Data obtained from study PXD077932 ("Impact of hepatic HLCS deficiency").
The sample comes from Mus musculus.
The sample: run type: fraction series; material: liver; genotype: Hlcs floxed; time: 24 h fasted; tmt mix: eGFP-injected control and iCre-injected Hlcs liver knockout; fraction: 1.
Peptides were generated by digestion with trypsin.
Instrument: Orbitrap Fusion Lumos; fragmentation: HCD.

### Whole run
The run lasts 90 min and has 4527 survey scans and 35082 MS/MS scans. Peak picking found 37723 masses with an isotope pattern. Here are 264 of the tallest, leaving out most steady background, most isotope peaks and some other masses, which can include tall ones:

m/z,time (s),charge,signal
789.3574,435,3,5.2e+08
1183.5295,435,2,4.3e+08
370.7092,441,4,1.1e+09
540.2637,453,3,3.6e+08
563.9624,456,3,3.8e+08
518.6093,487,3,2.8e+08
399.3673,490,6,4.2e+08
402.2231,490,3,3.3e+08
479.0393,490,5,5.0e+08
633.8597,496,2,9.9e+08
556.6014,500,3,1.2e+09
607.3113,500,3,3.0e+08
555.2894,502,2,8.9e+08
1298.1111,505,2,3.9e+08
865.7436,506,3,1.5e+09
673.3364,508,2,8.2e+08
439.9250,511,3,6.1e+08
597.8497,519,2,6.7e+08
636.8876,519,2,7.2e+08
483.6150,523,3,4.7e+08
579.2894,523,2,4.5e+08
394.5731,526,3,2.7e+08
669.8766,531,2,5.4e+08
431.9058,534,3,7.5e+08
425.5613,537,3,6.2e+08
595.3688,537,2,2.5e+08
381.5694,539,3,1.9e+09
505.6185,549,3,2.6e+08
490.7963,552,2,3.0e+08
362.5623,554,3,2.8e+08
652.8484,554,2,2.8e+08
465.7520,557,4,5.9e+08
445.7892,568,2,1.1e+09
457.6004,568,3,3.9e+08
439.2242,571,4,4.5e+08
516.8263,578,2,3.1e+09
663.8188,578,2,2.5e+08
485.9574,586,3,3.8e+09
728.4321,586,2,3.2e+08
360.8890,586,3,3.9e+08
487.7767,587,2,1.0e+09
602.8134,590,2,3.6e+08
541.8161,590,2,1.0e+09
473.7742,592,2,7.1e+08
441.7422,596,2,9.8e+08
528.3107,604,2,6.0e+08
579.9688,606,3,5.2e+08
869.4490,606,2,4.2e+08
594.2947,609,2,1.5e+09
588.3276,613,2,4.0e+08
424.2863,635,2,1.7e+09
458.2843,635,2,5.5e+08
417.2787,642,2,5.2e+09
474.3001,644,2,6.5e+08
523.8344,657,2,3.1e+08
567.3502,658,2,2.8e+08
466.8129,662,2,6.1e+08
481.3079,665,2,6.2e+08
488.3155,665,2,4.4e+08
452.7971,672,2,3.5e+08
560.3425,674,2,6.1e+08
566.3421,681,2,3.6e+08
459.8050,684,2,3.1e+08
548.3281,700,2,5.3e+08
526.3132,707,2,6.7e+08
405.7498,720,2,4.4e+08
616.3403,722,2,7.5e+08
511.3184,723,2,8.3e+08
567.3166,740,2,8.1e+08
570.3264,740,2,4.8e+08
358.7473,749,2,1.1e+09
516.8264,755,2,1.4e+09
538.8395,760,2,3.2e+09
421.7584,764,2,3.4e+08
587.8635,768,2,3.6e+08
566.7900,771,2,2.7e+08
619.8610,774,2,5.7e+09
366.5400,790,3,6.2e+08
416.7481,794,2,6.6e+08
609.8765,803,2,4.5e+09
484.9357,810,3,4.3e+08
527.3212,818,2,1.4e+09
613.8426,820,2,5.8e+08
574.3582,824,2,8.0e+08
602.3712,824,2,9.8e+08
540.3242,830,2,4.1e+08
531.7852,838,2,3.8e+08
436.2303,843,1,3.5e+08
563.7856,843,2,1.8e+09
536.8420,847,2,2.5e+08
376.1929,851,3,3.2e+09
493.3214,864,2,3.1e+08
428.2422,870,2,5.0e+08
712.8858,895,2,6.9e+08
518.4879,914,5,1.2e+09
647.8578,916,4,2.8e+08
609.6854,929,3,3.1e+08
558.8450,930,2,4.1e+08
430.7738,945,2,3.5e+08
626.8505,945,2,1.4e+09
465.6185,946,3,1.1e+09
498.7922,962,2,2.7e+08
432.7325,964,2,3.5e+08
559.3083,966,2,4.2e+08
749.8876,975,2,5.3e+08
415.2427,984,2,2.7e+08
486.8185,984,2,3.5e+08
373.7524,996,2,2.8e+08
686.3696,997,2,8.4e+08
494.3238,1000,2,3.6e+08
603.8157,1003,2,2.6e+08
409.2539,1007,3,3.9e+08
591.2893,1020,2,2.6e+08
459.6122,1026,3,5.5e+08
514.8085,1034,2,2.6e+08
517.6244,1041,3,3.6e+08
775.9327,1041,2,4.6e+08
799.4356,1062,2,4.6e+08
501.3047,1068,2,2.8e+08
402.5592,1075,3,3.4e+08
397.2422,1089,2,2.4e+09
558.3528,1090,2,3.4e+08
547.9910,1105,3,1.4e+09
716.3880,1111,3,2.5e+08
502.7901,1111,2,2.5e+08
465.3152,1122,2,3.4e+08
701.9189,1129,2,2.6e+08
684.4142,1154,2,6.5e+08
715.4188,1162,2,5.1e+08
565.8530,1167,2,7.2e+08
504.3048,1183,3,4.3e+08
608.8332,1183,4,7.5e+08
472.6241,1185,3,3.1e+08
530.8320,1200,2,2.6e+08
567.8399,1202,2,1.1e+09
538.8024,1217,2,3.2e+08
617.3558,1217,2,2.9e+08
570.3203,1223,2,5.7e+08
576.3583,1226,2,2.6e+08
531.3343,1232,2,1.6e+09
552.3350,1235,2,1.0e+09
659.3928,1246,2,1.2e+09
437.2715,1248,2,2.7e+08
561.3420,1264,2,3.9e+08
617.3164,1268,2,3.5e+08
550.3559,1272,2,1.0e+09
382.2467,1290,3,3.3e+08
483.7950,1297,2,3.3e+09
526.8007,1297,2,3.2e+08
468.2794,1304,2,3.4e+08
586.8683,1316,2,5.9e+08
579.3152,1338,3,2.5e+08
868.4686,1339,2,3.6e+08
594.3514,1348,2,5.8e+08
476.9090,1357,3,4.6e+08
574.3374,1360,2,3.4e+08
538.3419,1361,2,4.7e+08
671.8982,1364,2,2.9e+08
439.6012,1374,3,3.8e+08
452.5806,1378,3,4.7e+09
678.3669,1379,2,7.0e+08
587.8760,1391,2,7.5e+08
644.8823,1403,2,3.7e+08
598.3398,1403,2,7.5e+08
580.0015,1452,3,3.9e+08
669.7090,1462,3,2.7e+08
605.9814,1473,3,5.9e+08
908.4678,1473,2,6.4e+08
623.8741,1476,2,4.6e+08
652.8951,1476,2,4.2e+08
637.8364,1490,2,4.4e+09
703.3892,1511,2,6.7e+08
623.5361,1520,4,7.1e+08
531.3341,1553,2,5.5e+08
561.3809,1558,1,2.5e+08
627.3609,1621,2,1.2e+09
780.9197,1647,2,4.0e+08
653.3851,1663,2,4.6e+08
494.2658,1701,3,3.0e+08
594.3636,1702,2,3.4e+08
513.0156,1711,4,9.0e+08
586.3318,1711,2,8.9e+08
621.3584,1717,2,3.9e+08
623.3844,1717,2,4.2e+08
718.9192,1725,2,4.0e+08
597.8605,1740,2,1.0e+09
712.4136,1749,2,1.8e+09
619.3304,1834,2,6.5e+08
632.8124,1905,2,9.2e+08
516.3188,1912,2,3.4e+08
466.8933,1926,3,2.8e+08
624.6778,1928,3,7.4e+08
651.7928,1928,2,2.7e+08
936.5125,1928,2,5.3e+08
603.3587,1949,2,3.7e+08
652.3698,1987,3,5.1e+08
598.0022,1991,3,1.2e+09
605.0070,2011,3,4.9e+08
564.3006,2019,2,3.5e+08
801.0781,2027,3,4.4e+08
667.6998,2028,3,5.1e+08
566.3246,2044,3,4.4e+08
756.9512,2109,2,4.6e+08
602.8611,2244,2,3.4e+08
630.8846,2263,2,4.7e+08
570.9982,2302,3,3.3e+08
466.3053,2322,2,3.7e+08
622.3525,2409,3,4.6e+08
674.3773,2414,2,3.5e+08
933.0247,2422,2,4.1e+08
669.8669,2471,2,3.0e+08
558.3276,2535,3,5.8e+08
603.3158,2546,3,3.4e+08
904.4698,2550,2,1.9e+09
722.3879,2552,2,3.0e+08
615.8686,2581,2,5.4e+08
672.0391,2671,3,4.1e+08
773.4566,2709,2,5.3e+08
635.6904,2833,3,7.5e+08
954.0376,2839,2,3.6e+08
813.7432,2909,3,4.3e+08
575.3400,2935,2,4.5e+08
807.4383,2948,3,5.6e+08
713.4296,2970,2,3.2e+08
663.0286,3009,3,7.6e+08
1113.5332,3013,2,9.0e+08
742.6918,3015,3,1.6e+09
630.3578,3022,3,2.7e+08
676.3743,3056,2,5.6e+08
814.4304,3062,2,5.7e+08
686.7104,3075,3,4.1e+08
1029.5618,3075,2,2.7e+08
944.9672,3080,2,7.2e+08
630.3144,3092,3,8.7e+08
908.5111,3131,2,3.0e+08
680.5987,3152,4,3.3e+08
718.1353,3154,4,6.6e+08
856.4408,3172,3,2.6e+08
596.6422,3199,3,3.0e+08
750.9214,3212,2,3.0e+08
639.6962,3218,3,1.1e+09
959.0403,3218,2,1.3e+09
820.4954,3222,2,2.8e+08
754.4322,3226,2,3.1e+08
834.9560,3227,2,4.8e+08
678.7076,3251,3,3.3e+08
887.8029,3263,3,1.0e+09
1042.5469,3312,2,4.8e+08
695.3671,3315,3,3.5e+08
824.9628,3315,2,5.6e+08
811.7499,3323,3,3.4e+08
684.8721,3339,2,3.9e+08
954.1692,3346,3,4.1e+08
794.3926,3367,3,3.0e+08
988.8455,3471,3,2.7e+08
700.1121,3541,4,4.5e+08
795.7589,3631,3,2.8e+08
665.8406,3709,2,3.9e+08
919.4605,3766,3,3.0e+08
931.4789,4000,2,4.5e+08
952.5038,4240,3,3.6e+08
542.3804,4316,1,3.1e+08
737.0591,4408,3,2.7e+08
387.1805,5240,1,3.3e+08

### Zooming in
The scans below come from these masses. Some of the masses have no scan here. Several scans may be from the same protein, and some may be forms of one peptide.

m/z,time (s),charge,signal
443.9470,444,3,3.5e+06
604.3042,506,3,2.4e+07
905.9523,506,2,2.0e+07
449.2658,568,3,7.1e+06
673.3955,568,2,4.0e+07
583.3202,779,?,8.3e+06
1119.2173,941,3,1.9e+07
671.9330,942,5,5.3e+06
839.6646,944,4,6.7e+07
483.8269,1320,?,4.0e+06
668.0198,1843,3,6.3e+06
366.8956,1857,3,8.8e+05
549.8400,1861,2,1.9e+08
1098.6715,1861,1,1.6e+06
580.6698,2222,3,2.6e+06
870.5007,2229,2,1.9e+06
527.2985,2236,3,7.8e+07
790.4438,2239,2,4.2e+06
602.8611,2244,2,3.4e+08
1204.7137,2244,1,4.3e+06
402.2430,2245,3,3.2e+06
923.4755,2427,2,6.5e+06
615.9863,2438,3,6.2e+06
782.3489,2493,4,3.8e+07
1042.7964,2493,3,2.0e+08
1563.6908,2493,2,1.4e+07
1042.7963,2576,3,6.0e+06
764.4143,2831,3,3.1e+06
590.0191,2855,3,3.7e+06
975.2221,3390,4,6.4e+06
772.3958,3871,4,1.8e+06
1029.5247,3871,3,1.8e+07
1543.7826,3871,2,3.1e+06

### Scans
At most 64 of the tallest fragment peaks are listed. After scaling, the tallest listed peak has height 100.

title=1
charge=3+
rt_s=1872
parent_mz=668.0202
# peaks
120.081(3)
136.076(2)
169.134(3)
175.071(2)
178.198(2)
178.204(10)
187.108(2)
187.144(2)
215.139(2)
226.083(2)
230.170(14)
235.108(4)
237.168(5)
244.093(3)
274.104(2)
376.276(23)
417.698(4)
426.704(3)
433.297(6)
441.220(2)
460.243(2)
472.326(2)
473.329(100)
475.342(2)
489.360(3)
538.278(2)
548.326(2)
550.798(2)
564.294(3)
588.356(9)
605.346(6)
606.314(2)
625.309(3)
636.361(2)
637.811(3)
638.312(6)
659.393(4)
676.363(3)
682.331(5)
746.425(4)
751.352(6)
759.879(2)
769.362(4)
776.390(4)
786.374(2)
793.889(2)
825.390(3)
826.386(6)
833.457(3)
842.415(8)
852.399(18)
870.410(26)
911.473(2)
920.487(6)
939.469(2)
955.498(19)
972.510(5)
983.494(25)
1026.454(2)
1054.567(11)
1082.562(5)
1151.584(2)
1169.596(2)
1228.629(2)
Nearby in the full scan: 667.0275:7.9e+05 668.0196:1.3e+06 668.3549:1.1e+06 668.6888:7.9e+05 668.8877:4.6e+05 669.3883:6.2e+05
First choice: RFSFSGSTLVSSSADPK(tmt), almost certain, 99%
Protein: Neutral alpha-glucosidase AB (Ganab, Q8BHN3)
Ion assignments: immonium F (120.081) | SS internal (175.071) | VS internal (187.108) | TL-CO internal (187.144) | TL internal (215.139) | intact tag (230.170) | FS internal (235.108) | y2^2 (237.168) | SAD internal (274.104) | y1 (376.276) | b8-H2O^2 (426.704) | y2 (473.329) | b4 (538.278) | y3 (588.356) | b5 (625.309) | y4 (659.393) | b6 (682.331) | y5 (746.425) | b7-H2O (751.352) | b7 (769.362) | y6 (833.457) | a8 (842.415) | b8-H2O (852.399) | b8 (870.410) | y7 (920.487) | a9 (955.498) | b9 (983.494) | a10 (1054.567) | b10 (1082.562) | b11-H2O (1151.584) | b11 (1169.596)

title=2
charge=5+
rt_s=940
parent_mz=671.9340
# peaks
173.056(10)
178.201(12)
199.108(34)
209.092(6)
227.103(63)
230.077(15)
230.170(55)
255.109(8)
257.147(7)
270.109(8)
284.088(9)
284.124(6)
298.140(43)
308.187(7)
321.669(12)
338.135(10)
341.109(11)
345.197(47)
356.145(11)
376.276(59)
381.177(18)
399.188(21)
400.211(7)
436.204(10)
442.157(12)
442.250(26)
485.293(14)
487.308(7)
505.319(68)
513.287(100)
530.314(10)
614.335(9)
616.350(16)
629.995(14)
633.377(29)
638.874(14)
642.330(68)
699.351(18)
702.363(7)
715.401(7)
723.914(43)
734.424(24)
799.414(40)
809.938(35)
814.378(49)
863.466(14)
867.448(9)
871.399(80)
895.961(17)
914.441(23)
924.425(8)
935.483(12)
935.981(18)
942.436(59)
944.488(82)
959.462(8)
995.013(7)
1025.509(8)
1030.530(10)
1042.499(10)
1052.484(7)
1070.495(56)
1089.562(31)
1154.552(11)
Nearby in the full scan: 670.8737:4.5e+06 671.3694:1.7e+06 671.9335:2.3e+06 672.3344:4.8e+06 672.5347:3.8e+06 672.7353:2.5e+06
First choice: (tmt)-DPAEGN(deam)GAQPEATPGDGDK(tmt)PEETQEK(tmt), almost certain, 99%
Protein: Neutral alpha-glucosidase AB (Ganab, Q8BHN3)
Ion assignments: GN(deam) internal (173.056) | TP internal (199.108) | PE-H2O internal (209.092) | PE internal (227.103) | GN(deam)G internal (230.077) | intact tag (230.170) | PGD internal (270.109) | PAE internal (298.140) | y3-H2O^2 (308.187) | PEE-H2O internal (338.135) | b1 (345.197) | PEE internal (356.145) | y1 (376.276) | PEAT internal (399.188) | PGDGD internal (442.157) | b2 (442.250) | a3 (485.293) | y2-H2O (487.308) | y2 (505.319) | b3 (513.287) | GDK(tmt) internal (530.314) | a4 (614.335) | y3-NH3 (616.350) | y13^3 (629.995) | y3 (633.377) | b4 (642.330) | b5 (699.351) | y8-NH3^2 (715.401) | y8^2 (723.914) | y4 (734.424) | PGDGDK(tmt) internal (799.414) | y10^2 (809.938) | b6 (814.378) | y5 (863.466) | y11^2 (867.448) | b7 (871.399) | y12^2 (895.961) | a8 (914.441) | b8-H2O (924.425) | y13-H2O^2 (935.483) | y13-NH3^2 (935.981) | b8 (942.436) | y13^2 (944.488) | y14^2 (995.013) | y15^2 (1030.530) | a9 (1042.499) | b9-H2O (1052.484) | b9 (1070.495) | y7 (1089.562)

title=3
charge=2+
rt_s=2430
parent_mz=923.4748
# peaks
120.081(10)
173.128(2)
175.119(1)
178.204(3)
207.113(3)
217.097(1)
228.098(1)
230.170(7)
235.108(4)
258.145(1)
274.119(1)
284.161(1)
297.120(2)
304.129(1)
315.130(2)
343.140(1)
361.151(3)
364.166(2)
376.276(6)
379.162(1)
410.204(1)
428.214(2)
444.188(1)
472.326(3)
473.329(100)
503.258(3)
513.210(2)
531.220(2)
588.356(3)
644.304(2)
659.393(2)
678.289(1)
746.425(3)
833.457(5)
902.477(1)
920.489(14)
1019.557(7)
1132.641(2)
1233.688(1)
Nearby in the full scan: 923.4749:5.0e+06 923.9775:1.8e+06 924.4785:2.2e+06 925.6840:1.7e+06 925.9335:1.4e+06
Against scan 1, the neutral mass is about 156.10 Da lighter. Shared peaks include that scan's y1, y2, y3, y4, y5, y6 and y7.
First choice: FSFSGSTLVSSSADPK(tmt), almost certain, 99%
Protein: Neutral alpha-glucosidase AB (Ganab, Q8BHN3)
Ion assignments: immonium F (120.081) | a2 (207.113) | b2-H2O (217.097) | intact tag (230.170) | b2 (235.108) | b3-H2O (364.166) | y1 (376.276) | SFSG internal (379.162) | y2 (473.329) | y3 (588.356) | y4 (659.393) | y5 (746.425) | y6 (833.457) | y7-H2O (902.477) | y7 (920.489) | y8 (1019.557) | y9 (1132.641) | y10 (1233.688)

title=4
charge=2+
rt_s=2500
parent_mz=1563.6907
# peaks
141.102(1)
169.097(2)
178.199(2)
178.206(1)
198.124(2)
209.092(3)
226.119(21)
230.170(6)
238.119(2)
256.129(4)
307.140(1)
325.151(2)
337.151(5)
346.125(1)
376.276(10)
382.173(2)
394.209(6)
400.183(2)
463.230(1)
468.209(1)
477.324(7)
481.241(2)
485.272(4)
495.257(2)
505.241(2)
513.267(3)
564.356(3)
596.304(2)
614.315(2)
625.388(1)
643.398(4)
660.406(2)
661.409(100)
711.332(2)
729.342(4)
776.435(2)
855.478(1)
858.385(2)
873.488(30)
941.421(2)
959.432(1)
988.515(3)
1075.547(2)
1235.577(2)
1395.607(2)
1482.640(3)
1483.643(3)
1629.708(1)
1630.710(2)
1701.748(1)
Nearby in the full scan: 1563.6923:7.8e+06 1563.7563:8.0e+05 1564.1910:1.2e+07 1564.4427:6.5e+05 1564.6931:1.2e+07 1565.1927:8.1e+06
First choice: (ac)-AEPQPASSGLTDETAFSC(cam)C(cam)SDPDPSTK(tmt), almost certain, 99%
Protein: Lactoylglutathione lyase (Glo1, Q9CPU0)
Ion assignments: PA-CO internal (141.102) | PA internal (169.097) | PQ-CO internal (198.124) | PQ internal (226.119) | intact tag (230.170) | PAS-H2O internal (238.119) | PAS internal (256.129) | TDE internal (346.125) | y1 (376.276) | PQPA internal (394.209) | PASSG internal (400.183) | b4 (468.209) | y2 (477.324) | PQPAS internal (481.241) | PASSGL internal (513.267) | y3 (564.356) | y4-H2O (643.398) | y4 (661.409) | y5 (776.435) | y6-H2O (855.478) | y6 (873.488) | y7 (988.515) | y8 (1075.547) | y9 (1235.577) | y10 (1395.607) | y11 (1482.640) | y11 iso1 (1483.643) | y12 (1629.708) | y12 iso1 (1630.710)

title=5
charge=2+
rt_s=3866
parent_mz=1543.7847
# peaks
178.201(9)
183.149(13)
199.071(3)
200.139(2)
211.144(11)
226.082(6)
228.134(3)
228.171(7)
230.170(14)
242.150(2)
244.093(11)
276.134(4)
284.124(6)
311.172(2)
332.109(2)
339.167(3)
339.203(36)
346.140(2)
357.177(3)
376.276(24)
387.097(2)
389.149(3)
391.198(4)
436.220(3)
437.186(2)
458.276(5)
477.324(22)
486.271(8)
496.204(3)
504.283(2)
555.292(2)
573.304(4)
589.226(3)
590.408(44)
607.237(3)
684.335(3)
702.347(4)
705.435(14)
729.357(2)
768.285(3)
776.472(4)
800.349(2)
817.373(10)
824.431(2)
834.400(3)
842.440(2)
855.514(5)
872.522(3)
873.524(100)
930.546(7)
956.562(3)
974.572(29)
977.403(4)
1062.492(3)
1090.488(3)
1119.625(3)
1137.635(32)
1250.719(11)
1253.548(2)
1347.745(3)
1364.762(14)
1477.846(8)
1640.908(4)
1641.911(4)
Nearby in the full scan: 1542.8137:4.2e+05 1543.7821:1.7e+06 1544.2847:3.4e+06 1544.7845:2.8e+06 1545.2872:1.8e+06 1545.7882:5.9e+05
First choice: ENIPLQFSEDC(cam)LYLNIYTPADLTK(tmt), almost certain, 99%
Protein: Carboxylesterase 1D (Ces1d, Q8VCT4)
Ion assignments: IP-CO internal (183.149) | NI-CO internal (200.139) | IP internal (211.144) | b2-H2O (226.082) | NI internal (228.134) | intact tag (230.170) | LQ internal (242.150) | b2 (244.093) | QF internal (276.134) | PAD internal (284.124) | SED internal (332.109) | b3-H2O (339.167) | PLQ internal (339.203) | b3 (357.177) | y1 (376.276) | DC(cam)L internal (389.149) | YLN internal (391.198) | b4-H2O (436.220) | C(cam)LY internal (437.186) | y2 (477.324) | PLQF internal (486.271) | LYLN internal (504.283) | PLQFS internal (573.304) | y3 (590.408) | PLQFSE internal (702.347) | y4 (705.435) | y5 (776.472) | b7-H2O (824.431) | b7 (842.440) | y6-H2O (855.514) | y6 (873.524) | y7-H2O (956.562) | y7 (974.572) | y8-H2O (1119.625) | y8 (1137.635) | y9 (1250.719) | y10-NH3 (1347.745) | y10 (1364.762) | y11 (1477.846) | y12 (1640.908) | y12 iso1 (1641.911)

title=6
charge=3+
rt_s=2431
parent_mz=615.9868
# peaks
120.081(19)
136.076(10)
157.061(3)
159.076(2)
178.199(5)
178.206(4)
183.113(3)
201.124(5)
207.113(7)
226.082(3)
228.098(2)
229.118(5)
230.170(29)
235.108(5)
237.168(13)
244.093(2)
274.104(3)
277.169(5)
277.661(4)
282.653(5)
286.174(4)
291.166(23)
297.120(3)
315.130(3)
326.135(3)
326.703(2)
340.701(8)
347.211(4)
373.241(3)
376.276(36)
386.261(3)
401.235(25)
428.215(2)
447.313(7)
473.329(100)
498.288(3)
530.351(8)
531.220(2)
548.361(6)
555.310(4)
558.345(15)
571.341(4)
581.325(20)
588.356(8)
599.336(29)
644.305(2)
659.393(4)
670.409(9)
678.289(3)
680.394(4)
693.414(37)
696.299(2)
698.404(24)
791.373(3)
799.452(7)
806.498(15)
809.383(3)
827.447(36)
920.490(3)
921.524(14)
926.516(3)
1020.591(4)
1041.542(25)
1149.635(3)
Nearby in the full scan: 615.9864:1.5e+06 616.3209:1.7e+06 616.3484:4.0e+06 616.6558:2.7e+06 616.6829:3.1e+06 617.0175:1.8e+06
Same neutral mass as scan 3, at another charge and at about the same time. The peaks in common include that scan's b2, y1, y2, y3, y4 and y7.
First choice: FSFSGSTLVSSSADPK(tmt), highly likely, 85%
Protein: Neutral alpha-glucosidase AB (Ganab, Q8BHN3)
Ion assignments: immonium F (120.081) | a2 (207.113) | intact tag (230.170) | b2 (235.108) | y2^2 (237.168) | SAD internal (274.104) | y1 (376.276) | y2 (473.329) | y3 (588.356) | y4 (659.393) | b7-H2O (696.299) | b8-H2O (809.383) | y7 (920.490)

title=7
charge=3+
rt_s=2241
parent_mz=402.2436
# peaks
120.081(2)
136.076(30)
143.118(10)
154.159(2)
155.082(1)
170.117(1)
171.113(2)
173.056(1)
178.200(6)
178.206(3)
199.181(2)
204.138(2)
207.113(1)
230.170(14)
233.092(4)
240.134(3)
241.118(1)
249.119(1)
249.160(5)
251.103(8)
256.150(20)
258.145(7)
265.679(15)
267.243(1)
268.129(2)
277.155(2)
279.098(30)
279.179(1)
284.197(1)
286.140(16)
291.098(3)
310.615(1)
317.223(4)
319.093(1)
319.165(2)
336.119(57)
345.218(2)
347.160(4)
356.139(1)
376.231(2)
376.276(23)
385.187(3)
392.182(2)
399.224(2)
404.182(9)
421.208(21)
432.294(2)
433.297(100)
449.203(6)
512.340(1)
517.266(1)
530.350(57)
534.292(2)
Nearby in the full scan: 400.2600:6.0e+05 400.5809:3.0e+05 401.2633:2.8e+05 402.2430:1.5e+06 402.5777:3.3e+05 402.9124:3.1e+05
First choice: YDGIILPGK(tmt), almost certain, 98%
Protein: Large ribosomal subunit protein uL5 (Rpl11, Q9CXW4)
Ion assignments: immonium Y (136.076) | GI-CO internal (143.118) | PG internal (155.082) | GI internal (171.113) | DG internal (173.056) | intact tag (230.170) | a2 (251.103) | y3^2 (265.679) | b2 (279.098) | GII internal (284.197) | DGI internal (286.140) | b3 (336.119) | y1 (376.276) | DGII internal (399.224) | a4 (421.208) | y2 (433.297) | b4 (449.203) | y3-H2O (512.340) | y3 (530.350)

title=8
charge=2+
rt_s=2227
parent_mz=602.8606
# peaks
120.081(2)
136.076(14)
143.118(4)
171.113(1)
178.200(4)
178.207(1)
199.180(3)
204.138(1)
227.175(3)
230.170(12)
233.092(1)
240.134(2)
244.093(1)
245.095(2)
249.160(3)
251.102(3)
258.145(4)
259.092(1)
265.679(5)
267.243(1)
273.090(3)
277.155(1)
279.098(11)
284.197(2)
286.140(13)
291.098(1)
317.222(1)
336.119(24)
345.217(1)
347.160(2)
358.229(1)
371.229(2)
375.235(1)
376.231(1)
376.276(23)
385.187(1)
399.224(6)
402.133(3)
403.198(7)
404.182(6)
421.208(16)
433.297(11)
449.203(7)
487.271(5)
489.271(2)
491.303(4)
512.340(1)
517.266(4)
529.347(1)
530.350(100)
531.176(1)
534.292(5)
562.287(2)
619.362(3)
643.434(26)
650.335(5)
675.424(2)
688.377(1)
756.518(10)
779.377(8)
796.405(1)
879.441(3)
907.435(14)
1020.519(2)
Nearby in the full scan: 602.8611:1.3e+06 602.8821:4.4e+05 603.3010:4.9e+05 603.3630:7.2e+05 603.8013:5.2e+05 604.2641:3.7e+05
The same neutral mass as scan 7, in a different charge state and at about the same time. The peaks in common include scan 7's b2, b3, b4, y1, y2 and y3.
First choice: YDGIILPGK(tmt), almost certain, 99%
Protein: Large ribosomal subunit protein uL5 (Rpl11, Q9CXW4)
Ion assignments: immonium Y (136.076) | GI-CO internal (143.118) | GI internal (171.113) | II-CO internal (199.180) | II internal (227.175) | intact tag (230.170) | a2 (251.102) | b2 (279.098) | GII internal (284.197) | DGI internal (286.140) | b3 (336.119) | y1 (376.276) | DGII internal (399.224) | a4 (421.208) | y2 (433.297) | b4 (449.203) | y3-H2O (512.340) | y3 (530.350) | a5 (534.292) | b5 (562.287) | y4 (643.434) | y5 (756.518)

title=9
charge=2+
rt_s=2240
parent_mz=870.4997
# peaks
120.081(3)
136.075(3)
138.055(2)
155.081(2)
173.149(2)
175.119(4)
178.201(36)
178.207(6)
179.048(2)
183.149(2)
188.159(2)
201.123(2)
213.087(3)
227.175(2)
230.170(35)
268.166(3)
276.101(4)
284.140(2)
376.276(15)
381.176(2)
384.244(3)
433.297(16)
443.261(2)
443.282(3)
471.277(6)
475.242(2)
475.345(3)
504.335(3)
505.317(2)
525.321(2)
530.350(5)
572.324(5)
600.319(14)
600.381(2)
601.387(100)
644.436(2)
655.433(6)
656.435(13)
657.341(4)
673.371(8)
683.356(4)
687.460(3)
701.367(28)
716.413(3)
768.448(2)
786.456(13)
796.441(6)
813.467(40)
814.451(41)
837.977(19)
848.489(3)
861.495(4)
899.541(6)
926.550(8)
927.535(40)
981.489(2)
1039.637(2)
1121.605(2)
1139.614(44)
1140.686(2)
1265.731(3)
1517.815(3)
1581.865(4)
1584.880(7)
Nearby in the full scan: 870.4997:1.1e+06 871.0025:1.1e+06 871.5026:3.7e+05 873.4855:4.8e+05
First choice: (tmt)-PGSETIIPDPAGK(tmt), almost certain, 99%
Protein: Peroxiredoxin-4 (Prdx4, O08807)
Ion assignments: PD internal (213.087) | II internal (227.175) | intact tag (230.170) | y1 (376.276) | PDPA internal (381.176) | b2 (384.244) | y2 (433.297) | a3 (443.282) | b3 (471.277) | y3 (504.335) | a4 (572.324) | b4 (600.319) | y4 (601.387) | a5 (673.371) | b5-H2O (683.356) | b5 (701.367) | y5 (716.413) | a6 (786.456) | b6-H2O (796.441) | y6 (813.467) | b6 (814.451) | parent-H2O^2 (861.495) | a7 (899.541) | y7 (926.550) | b7 (927.535) | y8 (1039.637) | b9-H2O (1121.605) | b9 (1139.614) | y9 (1140.686)

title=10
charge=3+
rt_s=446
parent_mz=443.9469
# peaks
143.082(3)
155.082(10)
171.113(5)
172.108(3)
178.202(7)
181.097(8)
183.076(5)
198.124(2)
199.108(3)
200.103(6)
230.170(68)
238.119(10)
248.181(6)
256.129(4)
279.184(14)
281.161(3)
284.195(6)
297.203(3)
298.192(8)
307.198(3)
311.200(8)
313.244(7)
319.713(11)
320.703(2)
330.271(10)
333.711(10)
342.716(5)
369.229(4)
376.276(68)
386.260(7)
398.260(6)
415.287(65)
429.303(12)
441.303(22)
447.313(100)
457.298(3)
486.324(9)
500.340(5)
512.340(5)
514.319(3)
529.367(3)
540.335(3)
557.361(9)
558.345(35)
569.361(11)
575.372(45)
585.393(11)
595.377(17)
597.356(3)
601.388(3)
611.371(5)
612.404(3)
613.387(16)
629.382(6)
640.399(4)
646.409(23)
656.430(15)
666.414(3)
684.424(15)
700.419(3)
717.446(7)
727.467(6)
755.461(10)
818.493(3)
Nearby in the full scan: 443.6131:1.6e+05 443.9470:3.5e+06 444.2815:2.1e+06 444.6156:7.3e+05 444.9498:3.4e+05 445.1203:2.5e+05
First choice: K(tmt)GPTAAQAK(tmt), more likely than not, 75%; else (tmt)-KGPTAAQAK(tmt), less likely, 25%
Protein: Endothelial differentiation-related factor 1 (Edf1, Q9JMG1)
Ion assignments (best match): AA internal (143.082) | GP internal (155.082) | PT-CO internal (171.113) | AQ-CO internal (172.108) | PT-H2O internal (181.097) | PT internal (199.108) | AQ internal (200.103) | intact tag (230.170) | GPT-H2O internal (238.119) | GPT internal (256.129) | b4-H2O^2 (298.192) | b4^2 (307.198) | a1 (330.271) | b5-H2O^2 (333.711) | b5^2 (342.716) | b6-H2O^2 (369.229) | y1 (376.276) | b2-NH3 (398.260) | b2 (415.287) | y2-H2O (429.303) | y2 (447.313) | b3 (512.340) | y3-H2O (557.361) | y3-NH3 (558.345) | y3 (575.372) | a4 (585.393) | b4-H2O (595.377) | b4 (613.387) | y4-NH3 (629.382) | y4 (646.409) | a5 (656.430) | b5-H2O (666.414) | b5 (684.424) | y5-NH3 (700.419) | y5 (717.446) | a6 (727.467) | b6 (755.461) | y6 (818.493)

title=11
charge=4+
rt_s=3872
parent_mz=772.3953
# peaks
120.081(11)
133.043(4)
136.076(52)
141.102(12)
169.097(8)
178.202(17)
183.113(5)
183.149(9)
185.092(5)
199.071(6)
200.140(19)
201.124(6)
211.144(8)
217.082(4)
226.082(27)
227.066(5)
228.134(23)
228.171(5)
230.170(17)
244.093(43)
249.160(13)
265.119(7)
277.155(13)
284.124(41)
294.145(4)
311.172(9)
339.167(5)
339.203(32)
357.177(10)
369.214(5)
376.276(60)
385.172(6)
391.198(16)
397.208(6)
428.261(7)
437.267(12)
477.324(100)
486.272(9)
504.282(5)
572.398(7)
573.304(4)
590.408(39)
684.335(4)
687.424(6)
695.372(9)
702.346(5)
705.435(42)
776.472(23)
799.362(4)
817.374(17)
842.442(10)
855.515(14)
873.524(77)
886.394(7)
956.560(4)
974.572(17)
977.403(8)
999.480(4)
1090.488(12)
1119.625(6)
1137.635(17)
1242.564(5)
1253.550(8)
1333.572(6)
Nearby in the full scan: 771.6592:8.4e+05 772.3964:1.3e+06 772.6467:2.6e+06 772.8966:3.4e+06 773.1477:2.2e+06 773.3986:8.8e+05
The same neutral mass as scan 5, at another charge and at about the same time. Recurring here: scan 5's y1, y2, y3, y4, y5, y6, y7 and y8.
First choice: ENIPLQFSEDC(cam)LYLNIYTPADLTK(tmt), almost certain, 99%
Protein: Carboxylesterase 1D (Ces1d, Q8VCT4)
Ion assignments: immonium F (120.081) | immonium C(cam) (133.043) | immonium Y (136.076) | PA-CO internal (141.102) | PA internal (169.097) | IP-CO internal (183.149) | SE-H2O internal (199.071) | NI-CO internal (200.140) | IP internal (211.144) | SE internal (217.082) | b2-H2O (226.082) | b2-NH3 (227.066) | NI internal (228.134) | intact tag (230.170) | b2 (244.093) | LY-CO internal (249.160) | YT internal (265.119) | LY internal (277.155) | PAD internal (284.124) | b3-H2O (339.167) | PLQ internal (339.203) | b3 (357.177) | y1 (376.276) | TPAD internal (385.172) | YLN internal (391.198) | PADL internal (397.208) | y6-H2O^2 (428.261) | y6^2 (437.267) | y2 (477.324) | PLQF internal (486.272) | LYLN internal (504.282) | y3-H2O (572.398) | PLQFS internal (573.304) | y3 (590.408) | y4-H2O (687.424) | b6 (695.372) | PLQFSE internal (702.346) | y4 (705.435) | y5 (776.472) | b7 (842.442) | y6-H2O (855.515) | y6 (873.524) | y7-H2O (956.560) | y7 (974.572) | y8-H2O (1119.625) | y8 (1137.635) | b11 (1333.572)

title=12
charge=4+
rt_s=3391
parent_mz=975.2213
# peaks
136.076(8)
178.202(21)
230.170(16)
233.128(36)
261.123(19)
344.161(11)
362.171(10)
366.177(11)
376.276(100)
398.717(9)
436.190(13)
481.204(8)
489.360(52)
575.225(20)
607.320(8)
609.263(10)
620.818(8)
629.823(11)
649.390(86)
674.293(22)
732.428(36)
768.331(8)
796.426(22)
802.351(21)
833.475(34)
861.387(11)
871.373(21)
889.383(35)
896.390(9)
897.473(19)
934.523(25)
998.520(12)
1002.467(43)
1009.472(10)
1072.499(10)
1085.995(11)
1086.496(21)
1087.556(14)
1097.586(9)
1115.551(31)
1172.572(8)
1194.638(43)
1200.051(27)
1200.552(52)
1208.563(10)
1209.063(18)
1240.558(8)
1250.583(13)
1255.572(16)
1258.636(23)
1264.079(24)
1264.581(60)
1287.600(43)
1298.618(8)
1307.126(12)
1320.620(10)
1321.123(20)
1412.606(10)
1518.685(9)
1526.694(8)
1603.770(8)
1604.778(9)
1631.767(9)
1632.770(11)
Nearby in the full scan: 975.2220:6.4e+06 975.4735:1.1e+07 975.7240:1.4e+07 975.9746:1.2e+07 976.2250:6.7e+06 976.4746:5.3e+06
First choice: C(cam)REEVQSLLGDGSSITWDHLDQIPYTTM(ox)C(cam)IK(tmt), almost certain, 99%
Protein: Cytochrome P450 4A10 (Cyp4a10, O88833)
Ion assignments: immonium Y (136.076) | intact tag (230.170) | PY-CO internal (233.128) | PY internal (261.123) | PYT-H2O internal (344.161) | PYT internal (362.171) | DHL internal (366.177) | y1 (376.276) | y4^2 (398.717) | b7-H2O^2 (436.190) | DHLD internal (481.204) | y2 (489.360) | b4 (575.225) | y8-H2O^2 (620.818) | y8^2 (629.823) | y3 (649.390) | b5 (674.293) | y4-CH4SO (732.428) | y4 (796.426) | b6 (802.351) | y5-CH4SO (833.475) | a7 (861.387) | b7-H2O (871.373) | b7 (889.383) | y5 (897.473) | y6-CH4SO (934.523) | y6 (998.520) | b8 (1002.467) | b19^2 (1085.995) | b19^2 iso1 (1086.496) | a9 (1087.556) | y7-CH4SO (1097.586) | b9 (1115.551) | b10 (1172.572) | y8-CH4SO (1194.638) | b21^2 (1200.051) | b21^2 iso1 (1200.552) | b22-NH3^2 (1255.572) | y8 (1258.636) | b22^2 (1264.079) | b22^2 iso1 (1264.581) | b11 (1287.600) | b23^2 (1320.620) | b23^2 iso1 (1321.123) | b14 (1518.685) | a15 (1603.770) | a15 iso1 (1604.778) | b15 (1631.767) | b15 iso1 (1632.770)

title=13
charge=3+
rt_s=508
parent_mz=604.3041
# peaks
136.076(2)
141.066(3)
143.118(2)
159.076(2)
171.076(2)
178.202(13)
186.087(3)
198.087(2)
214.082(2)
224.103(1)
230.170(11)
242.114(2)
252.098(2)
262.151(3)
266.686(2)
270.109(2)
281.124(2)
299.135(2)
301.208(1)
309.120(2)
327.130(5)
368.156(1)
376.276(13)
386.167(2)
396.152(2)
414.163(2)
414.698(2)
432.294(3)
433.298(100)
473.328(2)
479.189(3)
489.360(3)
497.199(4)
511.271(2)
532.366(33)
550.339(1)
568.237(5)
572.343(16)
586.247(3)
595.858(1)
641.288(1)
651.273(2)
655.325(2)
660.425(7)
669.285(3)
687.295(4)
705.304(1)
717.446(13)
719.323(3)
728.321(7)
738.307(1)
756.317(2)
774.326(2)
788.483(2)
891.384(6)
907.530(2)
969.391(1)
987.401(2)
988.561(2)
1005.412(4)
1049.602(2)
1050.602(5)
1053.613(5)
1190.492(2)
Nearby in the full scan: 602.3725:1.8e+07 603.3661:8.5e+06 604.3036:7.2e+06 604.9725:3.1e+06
First choice: EGTGSTATSSGSAGGAVGK(tmt), highly likely, 90%
Protein: Eukaryotic translation initiation factor 3 subunit H (Eif3h, Q91WK2)
Ion assignments: a2 (159.076) | AGG internal (186.087) | intact tag (230.170) | y3^2 (266.686) | b3-H2O (270.109) | b4-H2O (327.130) | y1 (376.276) | b5-H2O (414.163) | y2 (433.298) | y3 (532.366) | b7-H2O (586.247) | y5 (660.425) | b8-H2O (687.295) | b8 (705.304) | y6 (717.446) | b9-H2O (774.326) | y7 (788.483) | b12-H2O (1005.412) | b15-H2O (1190.492)

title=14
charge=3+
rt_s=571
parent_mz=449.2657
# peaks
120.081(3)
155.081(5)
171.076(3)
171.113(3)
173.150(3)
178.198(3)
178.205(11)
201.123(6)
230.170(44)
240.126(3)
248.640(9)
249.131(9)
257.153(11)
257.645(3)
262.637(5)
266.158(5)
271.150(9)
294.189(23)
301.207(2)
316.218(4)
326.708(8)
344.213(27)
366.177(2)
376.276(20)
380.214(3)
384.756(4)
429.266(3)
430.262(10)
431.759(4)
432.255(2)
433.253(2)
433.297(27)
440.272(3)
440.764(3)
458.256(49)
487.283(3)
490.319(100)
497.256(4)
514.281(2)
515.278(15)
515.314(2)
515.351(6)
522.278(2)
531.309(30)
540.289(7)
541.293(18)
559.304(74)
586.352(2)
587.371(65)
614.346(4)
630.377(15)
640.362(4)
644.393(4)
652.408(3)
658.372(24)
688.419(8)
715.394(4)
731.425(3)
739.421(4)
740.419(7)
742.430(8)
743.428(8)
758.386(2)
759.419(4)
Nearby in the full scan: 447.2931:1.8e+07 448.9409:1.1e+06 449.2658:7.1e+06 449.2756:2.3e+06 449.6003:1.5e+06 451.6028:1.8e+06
First choice: (tmt)-NNTVTPGGK(tmt), highly likely, 90%
Protein: Large ribosomal subunit protein eL33 (Rpl35a, O55142)
Ion assignments: PG internal (155.081) | TV internal (201.123) | intact tag (230.170) | y4^2 (294.189) | a1 (316.218) | b1 (344.213) | y1 (376.276) | a2 (430.262) | y2 (433.297) | b2 (458.256) | y3 (490.319) | a3 (531.309) | b3-H2O (541.293) | b3 (559.304) | y4 (587.371) | a4 (630.377) | b4-H2O (640.362) | b4 (658.372) | y5 (688.419) | a5 (731.425) | b5 (759.419)

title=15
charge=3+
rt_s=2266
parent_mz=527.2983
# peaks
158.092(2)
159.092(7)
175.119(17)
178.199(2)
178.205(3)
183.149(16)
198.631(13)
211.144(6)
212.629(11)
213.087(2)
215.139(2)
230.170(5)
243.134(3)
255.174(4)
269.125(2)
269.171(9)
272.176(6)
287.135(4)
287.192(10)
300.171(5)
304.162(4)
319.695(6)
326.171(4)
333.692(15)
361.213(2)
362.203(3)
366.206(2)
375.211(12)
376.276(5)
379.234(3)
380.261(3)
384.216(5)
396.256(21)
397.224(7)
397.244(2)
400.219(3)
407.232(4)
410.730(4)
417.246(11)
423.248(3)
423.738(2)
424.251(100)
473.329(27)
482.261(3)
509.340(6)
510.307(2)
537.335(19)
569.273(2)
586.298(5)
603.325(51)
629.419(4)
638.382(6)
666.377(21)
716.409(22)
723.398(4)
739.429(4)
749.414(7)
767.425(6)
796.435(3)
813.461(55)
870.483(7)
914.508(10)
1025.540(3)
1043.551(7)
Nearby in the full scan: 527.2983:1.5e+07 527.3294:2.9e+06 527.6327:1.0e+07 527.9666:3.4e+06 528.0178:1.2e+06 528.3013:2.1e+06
First choice: (tmt)-GHLETPIWIER, almost certain, 99%
Protein: Neutral alpha-glucosidase AB (Ganab, Q8BHN3)
Ion assignments: y1-NH3 (158.092) | immonium W (159.092) | y1 (175.119) | PI-CO internal (183.149) | PI internal (211.144) | b2^2 (212.629) | LE-CO internal (215.139) | intact tag (230.170) | LE internal (243.134) | b3^2 (269.171) | IW-CO internal (272.176) | y2-NH3 (287.135) | b1 (287.192) | IW internal (300.171) | y2 (304.162) | b4^2 (333.692) | b5-H2O^2 (375.211) | b5^2 (384.216) | a2 (396.256) | PIW internal (397.224) | y3-NH3 (400.219) | y6^2 (407.232) | y3 (417.246) | b6-H2O^2 (423.738) | b2 (424.251) | a3 (509.340) | PIWI internal (510.307) | b3 (537.335) | y4-NH3 (586.298) | y4 (603.325) | a4 (638.382) | b4 (666.377) | y5 (716.409) | a5 (739.429) | b5-H2O (749.414) | b5 (767.425) | y6-NH3 (796.435) | y6 (813.461) | y7 (914.508) | y8-H2O (1025.540) | y8 (1043.551)

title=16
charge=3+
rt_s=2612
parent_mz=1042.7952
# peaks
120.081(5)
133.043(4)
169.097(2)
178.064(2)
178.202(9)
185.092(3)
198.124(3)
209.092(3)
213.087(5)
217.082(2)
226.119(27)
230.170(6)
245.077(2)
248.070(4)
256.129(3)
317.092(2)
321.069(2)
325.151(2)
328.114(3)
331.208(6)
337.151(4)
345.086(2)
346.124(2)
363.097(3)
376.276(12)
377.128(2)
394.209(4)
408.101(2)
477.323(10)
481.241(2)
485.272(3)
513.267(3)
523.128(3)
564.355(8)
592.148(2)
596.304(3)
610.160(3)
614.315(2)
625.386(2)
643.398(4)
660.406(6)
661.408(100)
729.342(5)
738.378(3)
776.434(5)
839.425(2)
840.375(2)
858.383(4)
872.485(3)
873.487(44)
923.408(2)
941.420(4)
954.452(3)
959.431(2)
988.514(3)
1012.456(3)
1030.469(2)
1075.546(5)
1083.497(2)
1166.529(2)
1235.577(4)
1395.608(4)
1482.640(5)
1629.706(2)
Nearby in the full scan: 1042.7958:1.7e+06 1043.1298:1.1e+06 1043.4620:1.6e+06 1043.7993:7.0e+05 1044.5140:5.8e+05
The same neutral mass as scan 4, in a different charge state, but 2 min later. Shared peaks include scan 4's y5, y6, y7, y8, y9, y10, y11 and y12.
First choice: (ac)-AEPQPASSGLTDETAFSC(cam)C(cam)SDPDPSTK(tmt), highly likely, 90%
Protein: Lactoylglutathione lyase (Glo1, Q9CPU0)
Ion assignments: immonium F (120.081) | immonium C(cam) (133.043) | PA internal (169.097) | PS internal (185.092) | PQ-CO internal (198.124) | DP internal (213.087) | TD internal (217.082) | PQ internal (226.119) | intact tag (230.170) | DE internal (245.077) | SC(cam) internal (248.070) | PAS internal (256.129) | C(cam)C(cam) internal (321.069) | DPD internal (328.114) | y4^2 (331.208) | C(cam)SD-H2O internal (345.086) | TDE internal (346.124) | C(cam)SD internal (363.097) | y1 (376.276) | PQPA internal (394.209) | SC(cam)C(cam) internal (408.101) | y2 (477.323) | PQPAS internal (481.241) | PASSGL internal (513.267) | C(cam)C(cam)SD internal (523.128) | y3 (564.355) | y4-H2O (643.398) | y4 (661.408) | y5 (776.434) | y6 (873.487) | y7 (988.514) | y8 (1075.546) | y9 (1235.577) | y10 (1395.608) | y11 (1482.640) | y12 (1629.706)

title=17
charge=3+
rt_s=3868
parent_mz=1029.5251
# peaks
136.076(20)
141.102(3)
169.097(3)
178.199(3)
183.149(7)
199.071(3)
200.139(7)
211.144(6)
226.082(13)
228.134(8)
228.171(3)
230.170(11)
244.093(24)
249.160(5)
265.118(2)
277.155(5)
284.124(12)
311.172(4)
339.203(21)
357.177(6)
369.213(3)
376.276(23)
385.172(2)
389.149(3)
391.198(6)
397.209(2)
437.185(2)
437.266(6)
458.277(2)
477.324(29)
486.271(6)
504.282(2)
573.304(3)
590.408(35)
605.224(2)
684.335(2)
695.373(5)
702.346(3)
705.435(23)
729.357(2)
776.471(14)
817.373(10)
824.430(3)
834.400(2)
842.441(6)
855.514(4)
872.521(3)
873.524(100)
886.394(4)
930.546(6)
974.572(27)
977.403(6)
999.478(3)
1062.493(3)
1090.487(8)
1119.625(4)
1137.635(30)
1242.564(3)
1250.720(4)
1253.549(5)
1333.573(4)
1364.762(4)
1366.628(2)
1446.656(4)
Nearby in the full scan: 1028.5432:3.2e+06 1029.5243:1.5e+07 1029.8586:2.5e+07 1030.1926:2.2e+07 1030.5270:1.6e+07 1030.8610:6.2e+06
The same neutral mass as scan 5, at another charge and at about the same time. Recurring here: that scan's y3, y4, y5, y6, y7, y8, y9 and y10.
First choice: ENIPLQFSEDC(cam)LYLNIYTPADLTK(tmt), almost certain, 99%
Protein: Carboxylesterase 1D (Ces1d, Q8VCT4)
Ion assignments: immonium Y (136.076) | PA-CO internal (141.102) | PA internal (169.097) | IP-CO internal (183.149) | NI-CO internal (200.139) | IP internal (211.144) | b2-H2O (226.082) | NI internal (228.134) | intact tag (230.170) | b2 (244.093) | LY-CO internal (249.160) | YT internal (265.118) | LY internal (277.155) | PAD internal (284.124) | PLQ internal (339.203) | b3 (357.177) | y1 (376.276) | TPAD internal (385.172) | DC(cam)L internal (389.149) | YLN internal (391.198) | PADL internal (397.209) | C(cam)LY internal (437.185) | y6^2 (437.266) | y2 (477.324) | PLQF internal (486.271) | LYLN internal (504.282) | PLQFS internal (573.304) | y3 (590.408) | b6 (695.373) | PLQFSE internal (702.346) | y4 (705.435) | y5 (776.471) | b7-H2O (824.430) | b7 (842.441) | y6-H2O (855.514) | y6 (873.524) | y7 (974.572) | y8-H2O (1119.625) | y8 (1137.635) | y9 (1250.720) | b11 (1333.573) | y10 (1364.762) | b12 (1446.656)

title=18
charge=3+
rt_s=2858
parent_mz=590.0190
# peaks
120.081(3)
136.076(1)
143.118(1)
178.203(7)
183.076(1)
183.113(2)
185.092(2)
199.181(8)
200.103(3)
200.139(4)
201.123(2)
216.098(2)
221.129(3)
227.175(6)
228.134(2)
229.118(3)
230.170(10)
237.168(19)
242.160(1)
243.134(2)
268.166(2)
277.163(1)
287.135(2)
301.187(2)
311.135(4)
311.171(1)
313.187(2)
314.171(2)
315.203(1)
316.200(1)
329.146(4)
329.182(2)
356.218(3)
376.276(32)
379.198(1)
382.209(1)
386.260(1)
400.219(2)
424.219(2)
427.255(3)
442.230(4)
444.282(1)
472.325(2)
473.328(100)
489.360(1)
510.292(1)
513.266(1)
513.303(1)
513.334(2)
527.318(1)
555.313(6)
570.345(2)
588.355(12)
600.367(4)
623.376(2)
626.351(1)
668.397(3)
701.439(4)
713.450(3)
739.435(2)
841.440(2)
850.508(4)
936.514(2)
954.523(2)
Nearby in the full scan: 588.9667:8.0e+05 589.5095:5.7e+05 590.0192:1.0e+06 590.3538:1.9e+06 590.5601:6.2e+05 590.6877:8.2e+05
First choice: LLEAQIATGGIIDPK(tmt), almost certain, 99%
Protein: Desmoplakin (Dsp, E9Q557)
Ion assignments: a2 (199.181) | AQ internal (200.103) | ID-CO internal (201.123) | TGG internal (216.098) | b2 (227.175) | GGI internal (228.134) | ID internal (229.118) | intact tag (230.170) | y2^2 (237.168) | LE internal (243.134) | ATGG internal (287.135) | EAQ-H2O internal (311.135) | AQI internal (313.187) | LEA internal (314.171) | EAQ internal (329.146) | TGGI internal (329.182) | b3 (356.218) | y1 (376.276) | b4 (427.255) | LEAQ internal (442.230) | y2 (473.328) | a5 (527.318) | b5 (555.313) | y3-H2O (570.345) | y3 (588.355) | b6 (668.397) | y4 (701.439) | b7 (739.435) | b10-H2O (936.514) | b10 (954.523)

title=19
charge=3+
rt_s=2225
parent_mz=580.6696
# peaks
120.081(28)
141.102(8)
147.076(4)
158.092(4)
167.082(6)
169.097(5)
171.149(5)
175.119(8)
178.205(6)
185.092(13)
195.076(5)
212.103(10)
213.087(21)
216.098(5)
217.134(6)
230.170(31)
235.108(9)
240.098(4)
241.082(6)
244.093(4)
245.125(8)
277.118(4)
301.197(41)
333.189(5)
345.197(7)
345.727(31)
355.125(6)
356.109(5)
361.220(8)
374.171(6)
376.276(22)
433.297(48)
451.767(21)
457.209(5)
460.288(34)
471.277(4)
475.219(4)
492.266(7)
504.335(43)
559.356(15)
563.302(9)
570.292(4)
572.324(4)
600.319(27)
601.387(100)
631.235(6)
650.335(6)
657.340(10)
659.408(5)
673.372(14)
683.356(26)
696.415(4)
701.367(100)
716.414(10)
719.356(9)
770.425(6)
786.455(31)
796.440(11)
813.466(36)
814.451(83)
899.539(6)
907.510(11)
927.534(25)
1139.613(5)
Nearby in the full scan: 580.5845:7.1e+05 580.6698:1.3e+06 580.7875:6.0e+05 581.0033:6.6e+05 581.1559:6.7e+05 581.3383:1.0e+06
The same neutral mass as scan 9, at another charge and at about the same time. The peaks in common include scan 9's b7, b9, y1, y2, y3, y4, y5 and y6.
First choice: (tmt)-PGSETIIPDPAGK(tmt), almost certain, 99%
Protein: Peroxiredoxin-4 (Prdx4, O08807)
Ion assignments: PA-CO internal (141.102) | PA internal (169.097) | PD-CO internal (185.092) | PD internal (213.087) | intact tag (230.170) | y4^2 (301.197) | y1 (376.276) | y2 (433.297) | b3 (471.277) | y3 (504.335) | a4 (572.324) | b4 (600.319) | y4 (601.387) | a5 (673.372) | b5-H2O (683.356) | b5 (701.367) | y5 (716.414) | a6 (786.455) | b6-H2O (796.440) | y6 (813.466) | b6 (814.451) | a7 (899.539) | b7 (927.534) | b9 (1139.613)

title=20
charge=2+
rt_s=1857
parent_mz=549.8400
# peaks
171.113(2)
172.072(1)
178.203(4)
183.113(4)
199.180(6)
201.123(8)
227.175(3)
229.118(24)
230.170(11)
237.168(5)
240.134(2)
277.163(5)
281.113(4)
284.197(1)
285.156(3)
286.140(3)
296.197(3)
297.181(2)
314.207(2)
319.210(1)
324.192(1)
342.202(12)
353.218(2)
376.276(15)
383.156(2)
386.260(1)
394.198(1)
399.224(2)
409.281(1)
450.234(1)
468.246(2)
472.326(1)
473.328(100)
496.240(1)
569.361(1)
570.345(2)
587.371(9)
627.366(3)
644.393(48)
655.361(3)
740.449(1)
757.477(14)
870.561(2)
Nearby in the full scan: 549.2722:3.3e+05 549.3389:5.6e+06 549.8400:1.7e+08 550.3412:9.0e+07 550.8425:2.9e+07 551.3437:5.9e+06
First choice: LDLLGNPK(tmt), almost certain, 99%
Protein: Carboxylesterase 1D (Ces1d, Q8VCT4)
Ion assignments: LG internal (171.113) | GN internal (172.072) | LL-CO internal (199.180) | a2 (201.123) | LL internal (227.175) | b2 (229.118) | intact tag (230.170) | LLG internal (284.197) | LGN internal (285.156) | a3 (314.207) | b3-H2O (324.192) | b3 (342.202) | y1 (376.276) | DLLG internal (399.224) | y2 (473.328) | y3-H2O (569.361) | y3-NH3 (570.345) | y3 (587.371) | y4-NH3 (627.366) | y4 (644.393) | y5-NH3 (740.449) | y5 (757.477) | y6 (870.561)

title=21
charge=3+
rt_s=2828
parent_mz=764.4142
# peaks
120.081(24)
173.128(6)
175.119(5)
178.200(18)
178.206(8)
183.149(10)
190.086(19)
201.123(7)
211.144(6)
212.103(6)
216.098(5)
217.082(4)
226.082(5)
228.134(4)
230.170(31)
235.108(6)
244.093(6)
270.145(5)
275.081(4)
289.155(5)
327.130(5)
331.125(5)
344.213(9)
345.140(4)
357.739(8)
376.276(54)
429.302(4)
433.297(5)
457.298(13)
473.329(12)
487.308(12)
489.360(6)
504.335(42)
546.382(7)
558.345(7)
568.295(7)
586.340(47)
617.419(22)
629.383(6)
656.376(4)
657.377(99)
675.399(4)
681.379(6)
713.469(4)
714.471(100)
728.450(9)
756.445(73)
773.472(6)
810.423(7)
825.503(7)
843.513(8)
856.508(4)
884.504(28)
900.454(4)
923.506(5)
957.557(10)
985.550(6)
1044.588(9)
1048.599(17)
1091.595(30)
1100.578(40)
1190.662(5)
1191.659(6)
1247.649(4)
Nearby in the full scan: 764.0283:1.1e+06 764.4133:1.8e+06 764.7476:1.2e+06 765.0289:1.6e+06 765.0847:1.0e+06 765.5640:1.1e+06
First choice: (tmt)-NLEAVQTDFSNEPLQK(tmt), almost certain, 99%
Protein: Guanine nucleotide-exchange factor SEC12 (Preb, Q9WUQ2)
Ion assignments: immonium F (120.081) | PL-CO internal (183.149) | PL internal (211.144) | NE-CO internal (216.098) | TD internal (217.082) | NE-H2O internal (226.082) | VQ internal (228.134) | intact tag (230.170) | FS internal (235.108) | NE internal (244.093) | QTD-H2O internal (327.130) | SNE internal (331.125) | b1 (344.213) | QTD internal (345.140) | y4^2 (357.739) | y1 (376.276) | a2 (429.302) | b2 (457.298) | y2-NH3 (487.308) | y2 (504.335) | a3 (558.345) | b3 (586.340) | y3 (617.419) | a4 (629.383) | b4 (657.377) | y4 (714.471) | a5 (728.450) | b5 (756.445) | y5-H2O (825.503) | y5 (843.513) | a6 (856.508) | b6 (884.504) | y6 (957.557) | b7 (985.550) | y7 (1044.588) | b8 (1100.578) | y8 (1191.659) | b9 (1247.649)

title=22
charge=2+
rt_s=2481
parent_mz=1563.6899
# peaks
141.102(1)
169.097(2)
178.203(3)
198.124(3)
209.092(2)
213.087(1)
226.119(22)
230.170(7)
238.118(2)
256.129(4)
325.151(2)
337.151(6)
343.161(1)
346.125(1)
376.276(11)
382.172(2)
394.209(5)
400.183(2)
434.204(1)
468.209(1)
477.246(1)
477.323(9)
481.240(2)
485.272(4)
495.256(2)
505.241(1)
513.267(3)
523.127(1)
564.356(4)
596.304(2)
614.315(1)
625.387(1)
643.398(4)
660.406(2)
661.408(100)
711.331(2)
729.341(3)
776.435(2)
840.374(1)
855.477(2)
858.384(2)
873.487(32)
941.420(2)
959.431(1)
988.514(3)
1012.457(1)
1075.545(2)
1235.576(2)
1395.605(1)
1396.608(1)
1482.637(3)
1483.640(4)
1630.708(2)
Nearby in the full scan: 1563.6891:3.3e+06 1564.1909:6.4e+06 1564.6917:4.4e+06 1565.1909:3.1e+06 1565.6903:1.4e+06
The same neutral mass as scan 16, in a different charge state, but 2 min earlier. Shared peaks include scan 16's y4, y5, y6, y7, y8, y9, y10 and y11.
First choice: (ac)-AEPQPASSGLTDETAFSC(cam)C(cam)SDPDPSTK(tmt), highly likely, 90%
Protein: Lactoylglutathione lyase (Glo1, Q9CPU0)
Ion assignments: PA-CO internal (141.102) | PA internal (169.097) | PQ-CO internal (198.124) | DP internal (213.087) | PQ internal (226.119) | intact tag (230.170) | PAS-H2O internal (238.118) | PAS internal (256.129) | PASS internal (343.161) | TDE internal (346.125) | y1 (376.276) | PQPA internal (394.209) | PASSG internal (400.183) | b4 (468.209) | y2 (477.323) | PQPAS internal (481.240) | PASSGL internal (513.267) | C(cam)C(cam)SD internal (523.127) | y3 (564.356) | y4-H2O (643.398) | y4 (661.408) | y5 (776.435) | y6-H2O (855.477) | y6 (873.487) | y7 (988.514) | y8 (1075.545) | y9 (1235.576) | y10 (1395.605) | y10 iso1 (1396.608) | y11 (1482.637) | y11 iso1 (1483.640)

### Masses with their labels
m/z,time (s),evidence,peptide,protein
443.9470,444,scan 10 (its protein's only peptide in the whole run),K(tmt)GPTAAQAK(tmt) (site uncertain),Edf1 (rests on one peptide)
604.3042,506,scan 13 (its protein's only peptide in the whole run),EGTGSTATSSGSAGGAVGK(tmt),Eif3h (rests on one peptide)
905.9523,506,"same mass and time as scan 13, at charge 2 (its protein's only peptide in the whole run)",EGTGSTATSSGSAGGAVGK(tmt),Eif3h (rests on one peptide)
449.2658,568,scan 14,(tmt)-NNTVTPGGK(tmt),Rpl35a
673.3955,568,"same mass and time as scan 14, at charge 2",(tmt)-NNTVTPGGK(tmt),Rpl35a
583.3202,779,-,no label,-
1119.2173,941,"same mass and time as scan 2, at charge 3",(tmt)-DPAEGN(deam)GAQPEATPGDGDK(tmt)PEETQEK(tmt),Ganab
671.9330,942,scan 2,(tmt)-DPAEGN(deam)GAQPEATPGDGDK(tmt)PEETQEK(tmt),Ganab
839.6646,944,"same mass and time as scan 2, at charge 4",(tmt)-DPAEGN(deam)GAQPEATPGDGDK(tmt)PEETQEK(tmt),Ganab
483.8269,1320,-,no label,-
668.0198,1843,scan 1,RFSFSGSTLVSSSADPK(tmt),Ganab
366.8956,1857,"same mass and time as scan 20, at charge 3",LDLLGNPK(tmt),Ces1d
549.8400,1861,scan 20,LDLLGNPK(tmt),Ces1d
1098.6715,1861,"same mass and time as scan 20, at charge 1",LDLLGNPK(tmt),Ces1d
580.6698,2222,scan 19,(tmt)-PGSETIIPDPAGK(tmt),Prdx4
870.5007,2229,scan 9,(tmt)-PGSETIIPDPAGK(tmt),Prdx4
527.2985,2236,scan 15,(tmt)-GHLETPIWIER,Ganab
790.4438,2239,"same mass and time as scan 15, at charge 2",(tmt)-GHLETPIWIER,Ganab
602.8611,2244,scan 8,YDGIILPGK(tmt),Rpl11
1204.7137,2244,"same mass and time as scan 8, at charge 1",YDGIILPGK(tmt),Rpl11
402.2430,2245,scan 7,YDGIILPGK(tmt),Rpl11
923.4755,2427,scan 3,FSFSGSTLVSSSADPK(tmt),Ganab
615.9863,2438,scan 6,FSFSGSTLVSSSADPK(tmt),Ganab
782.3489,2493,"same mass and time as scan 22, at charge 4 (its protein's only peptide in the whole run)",(ac)-AEPQPASSGLTDETAFSC(cam)C(cam)SDPDPSTK(tmt),Glo1 (rests on one peptide)
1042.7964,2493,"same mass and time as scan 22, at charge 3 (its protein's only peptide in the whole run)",(ac)-AEPQPASSGLTDETAFSC(cam)C(cam)SDPDPSTK(tmt),Glo1 (rests on one peptide)
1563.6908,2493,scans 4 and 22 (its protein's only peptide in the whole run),(ac)-AEPQPASSGLTDETAFSC(cam)C(cam)SDPDPSTK(tmt),Glo1 (rests on one peptide)
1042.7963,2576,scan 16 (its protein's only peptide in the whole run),(ac)-AEPQPASSGLTDETAFSC(cam)C(cam)SDPDPSTK(tmt),Glo1 (rests on one peptide)
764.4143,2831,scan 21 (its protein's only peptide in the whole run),(tmt)-NLEAVQTDFSNEPLQK(tmt),Preb (rests on one peptide)
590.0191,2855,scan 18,LLEAQIATGGIIDPK(tmt),Dsp
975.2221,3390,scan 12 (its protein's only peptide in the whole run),C(cam)REEVQSLLGDGSSITWDHLDQIPYTTM(ox)C(cam)IK(tmt),Cyp4a10 (rests on one peptide)
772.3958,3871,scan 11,ENIPLQFSEDC(cam)LYLNIYTPADLTK(tmt),Ces1d
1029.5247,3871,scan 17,ENIPLQFSEDC(cam)LYLNIYTPADLTK(tmt),Ces1d
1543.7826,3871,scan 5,ENIPLQFSEDC(cam)LYLNIYTPADLTK(tmt),Ces1d

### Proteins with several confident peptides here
- Scans 1, 2, 3, 6 and 15: 4 peptides of Neutral alpha-glucosidase AB (Ganab, Q8BHN3). These scans cover residues 192-217 and 864-891 of its 944 residues.
- Scans 5, 11, 17 and 20: 2 peptides of Carboxylesterase 1D (Ces1d, Q8VCT4). These scans cover residues 106-129 and 305-312 of its 565 residues.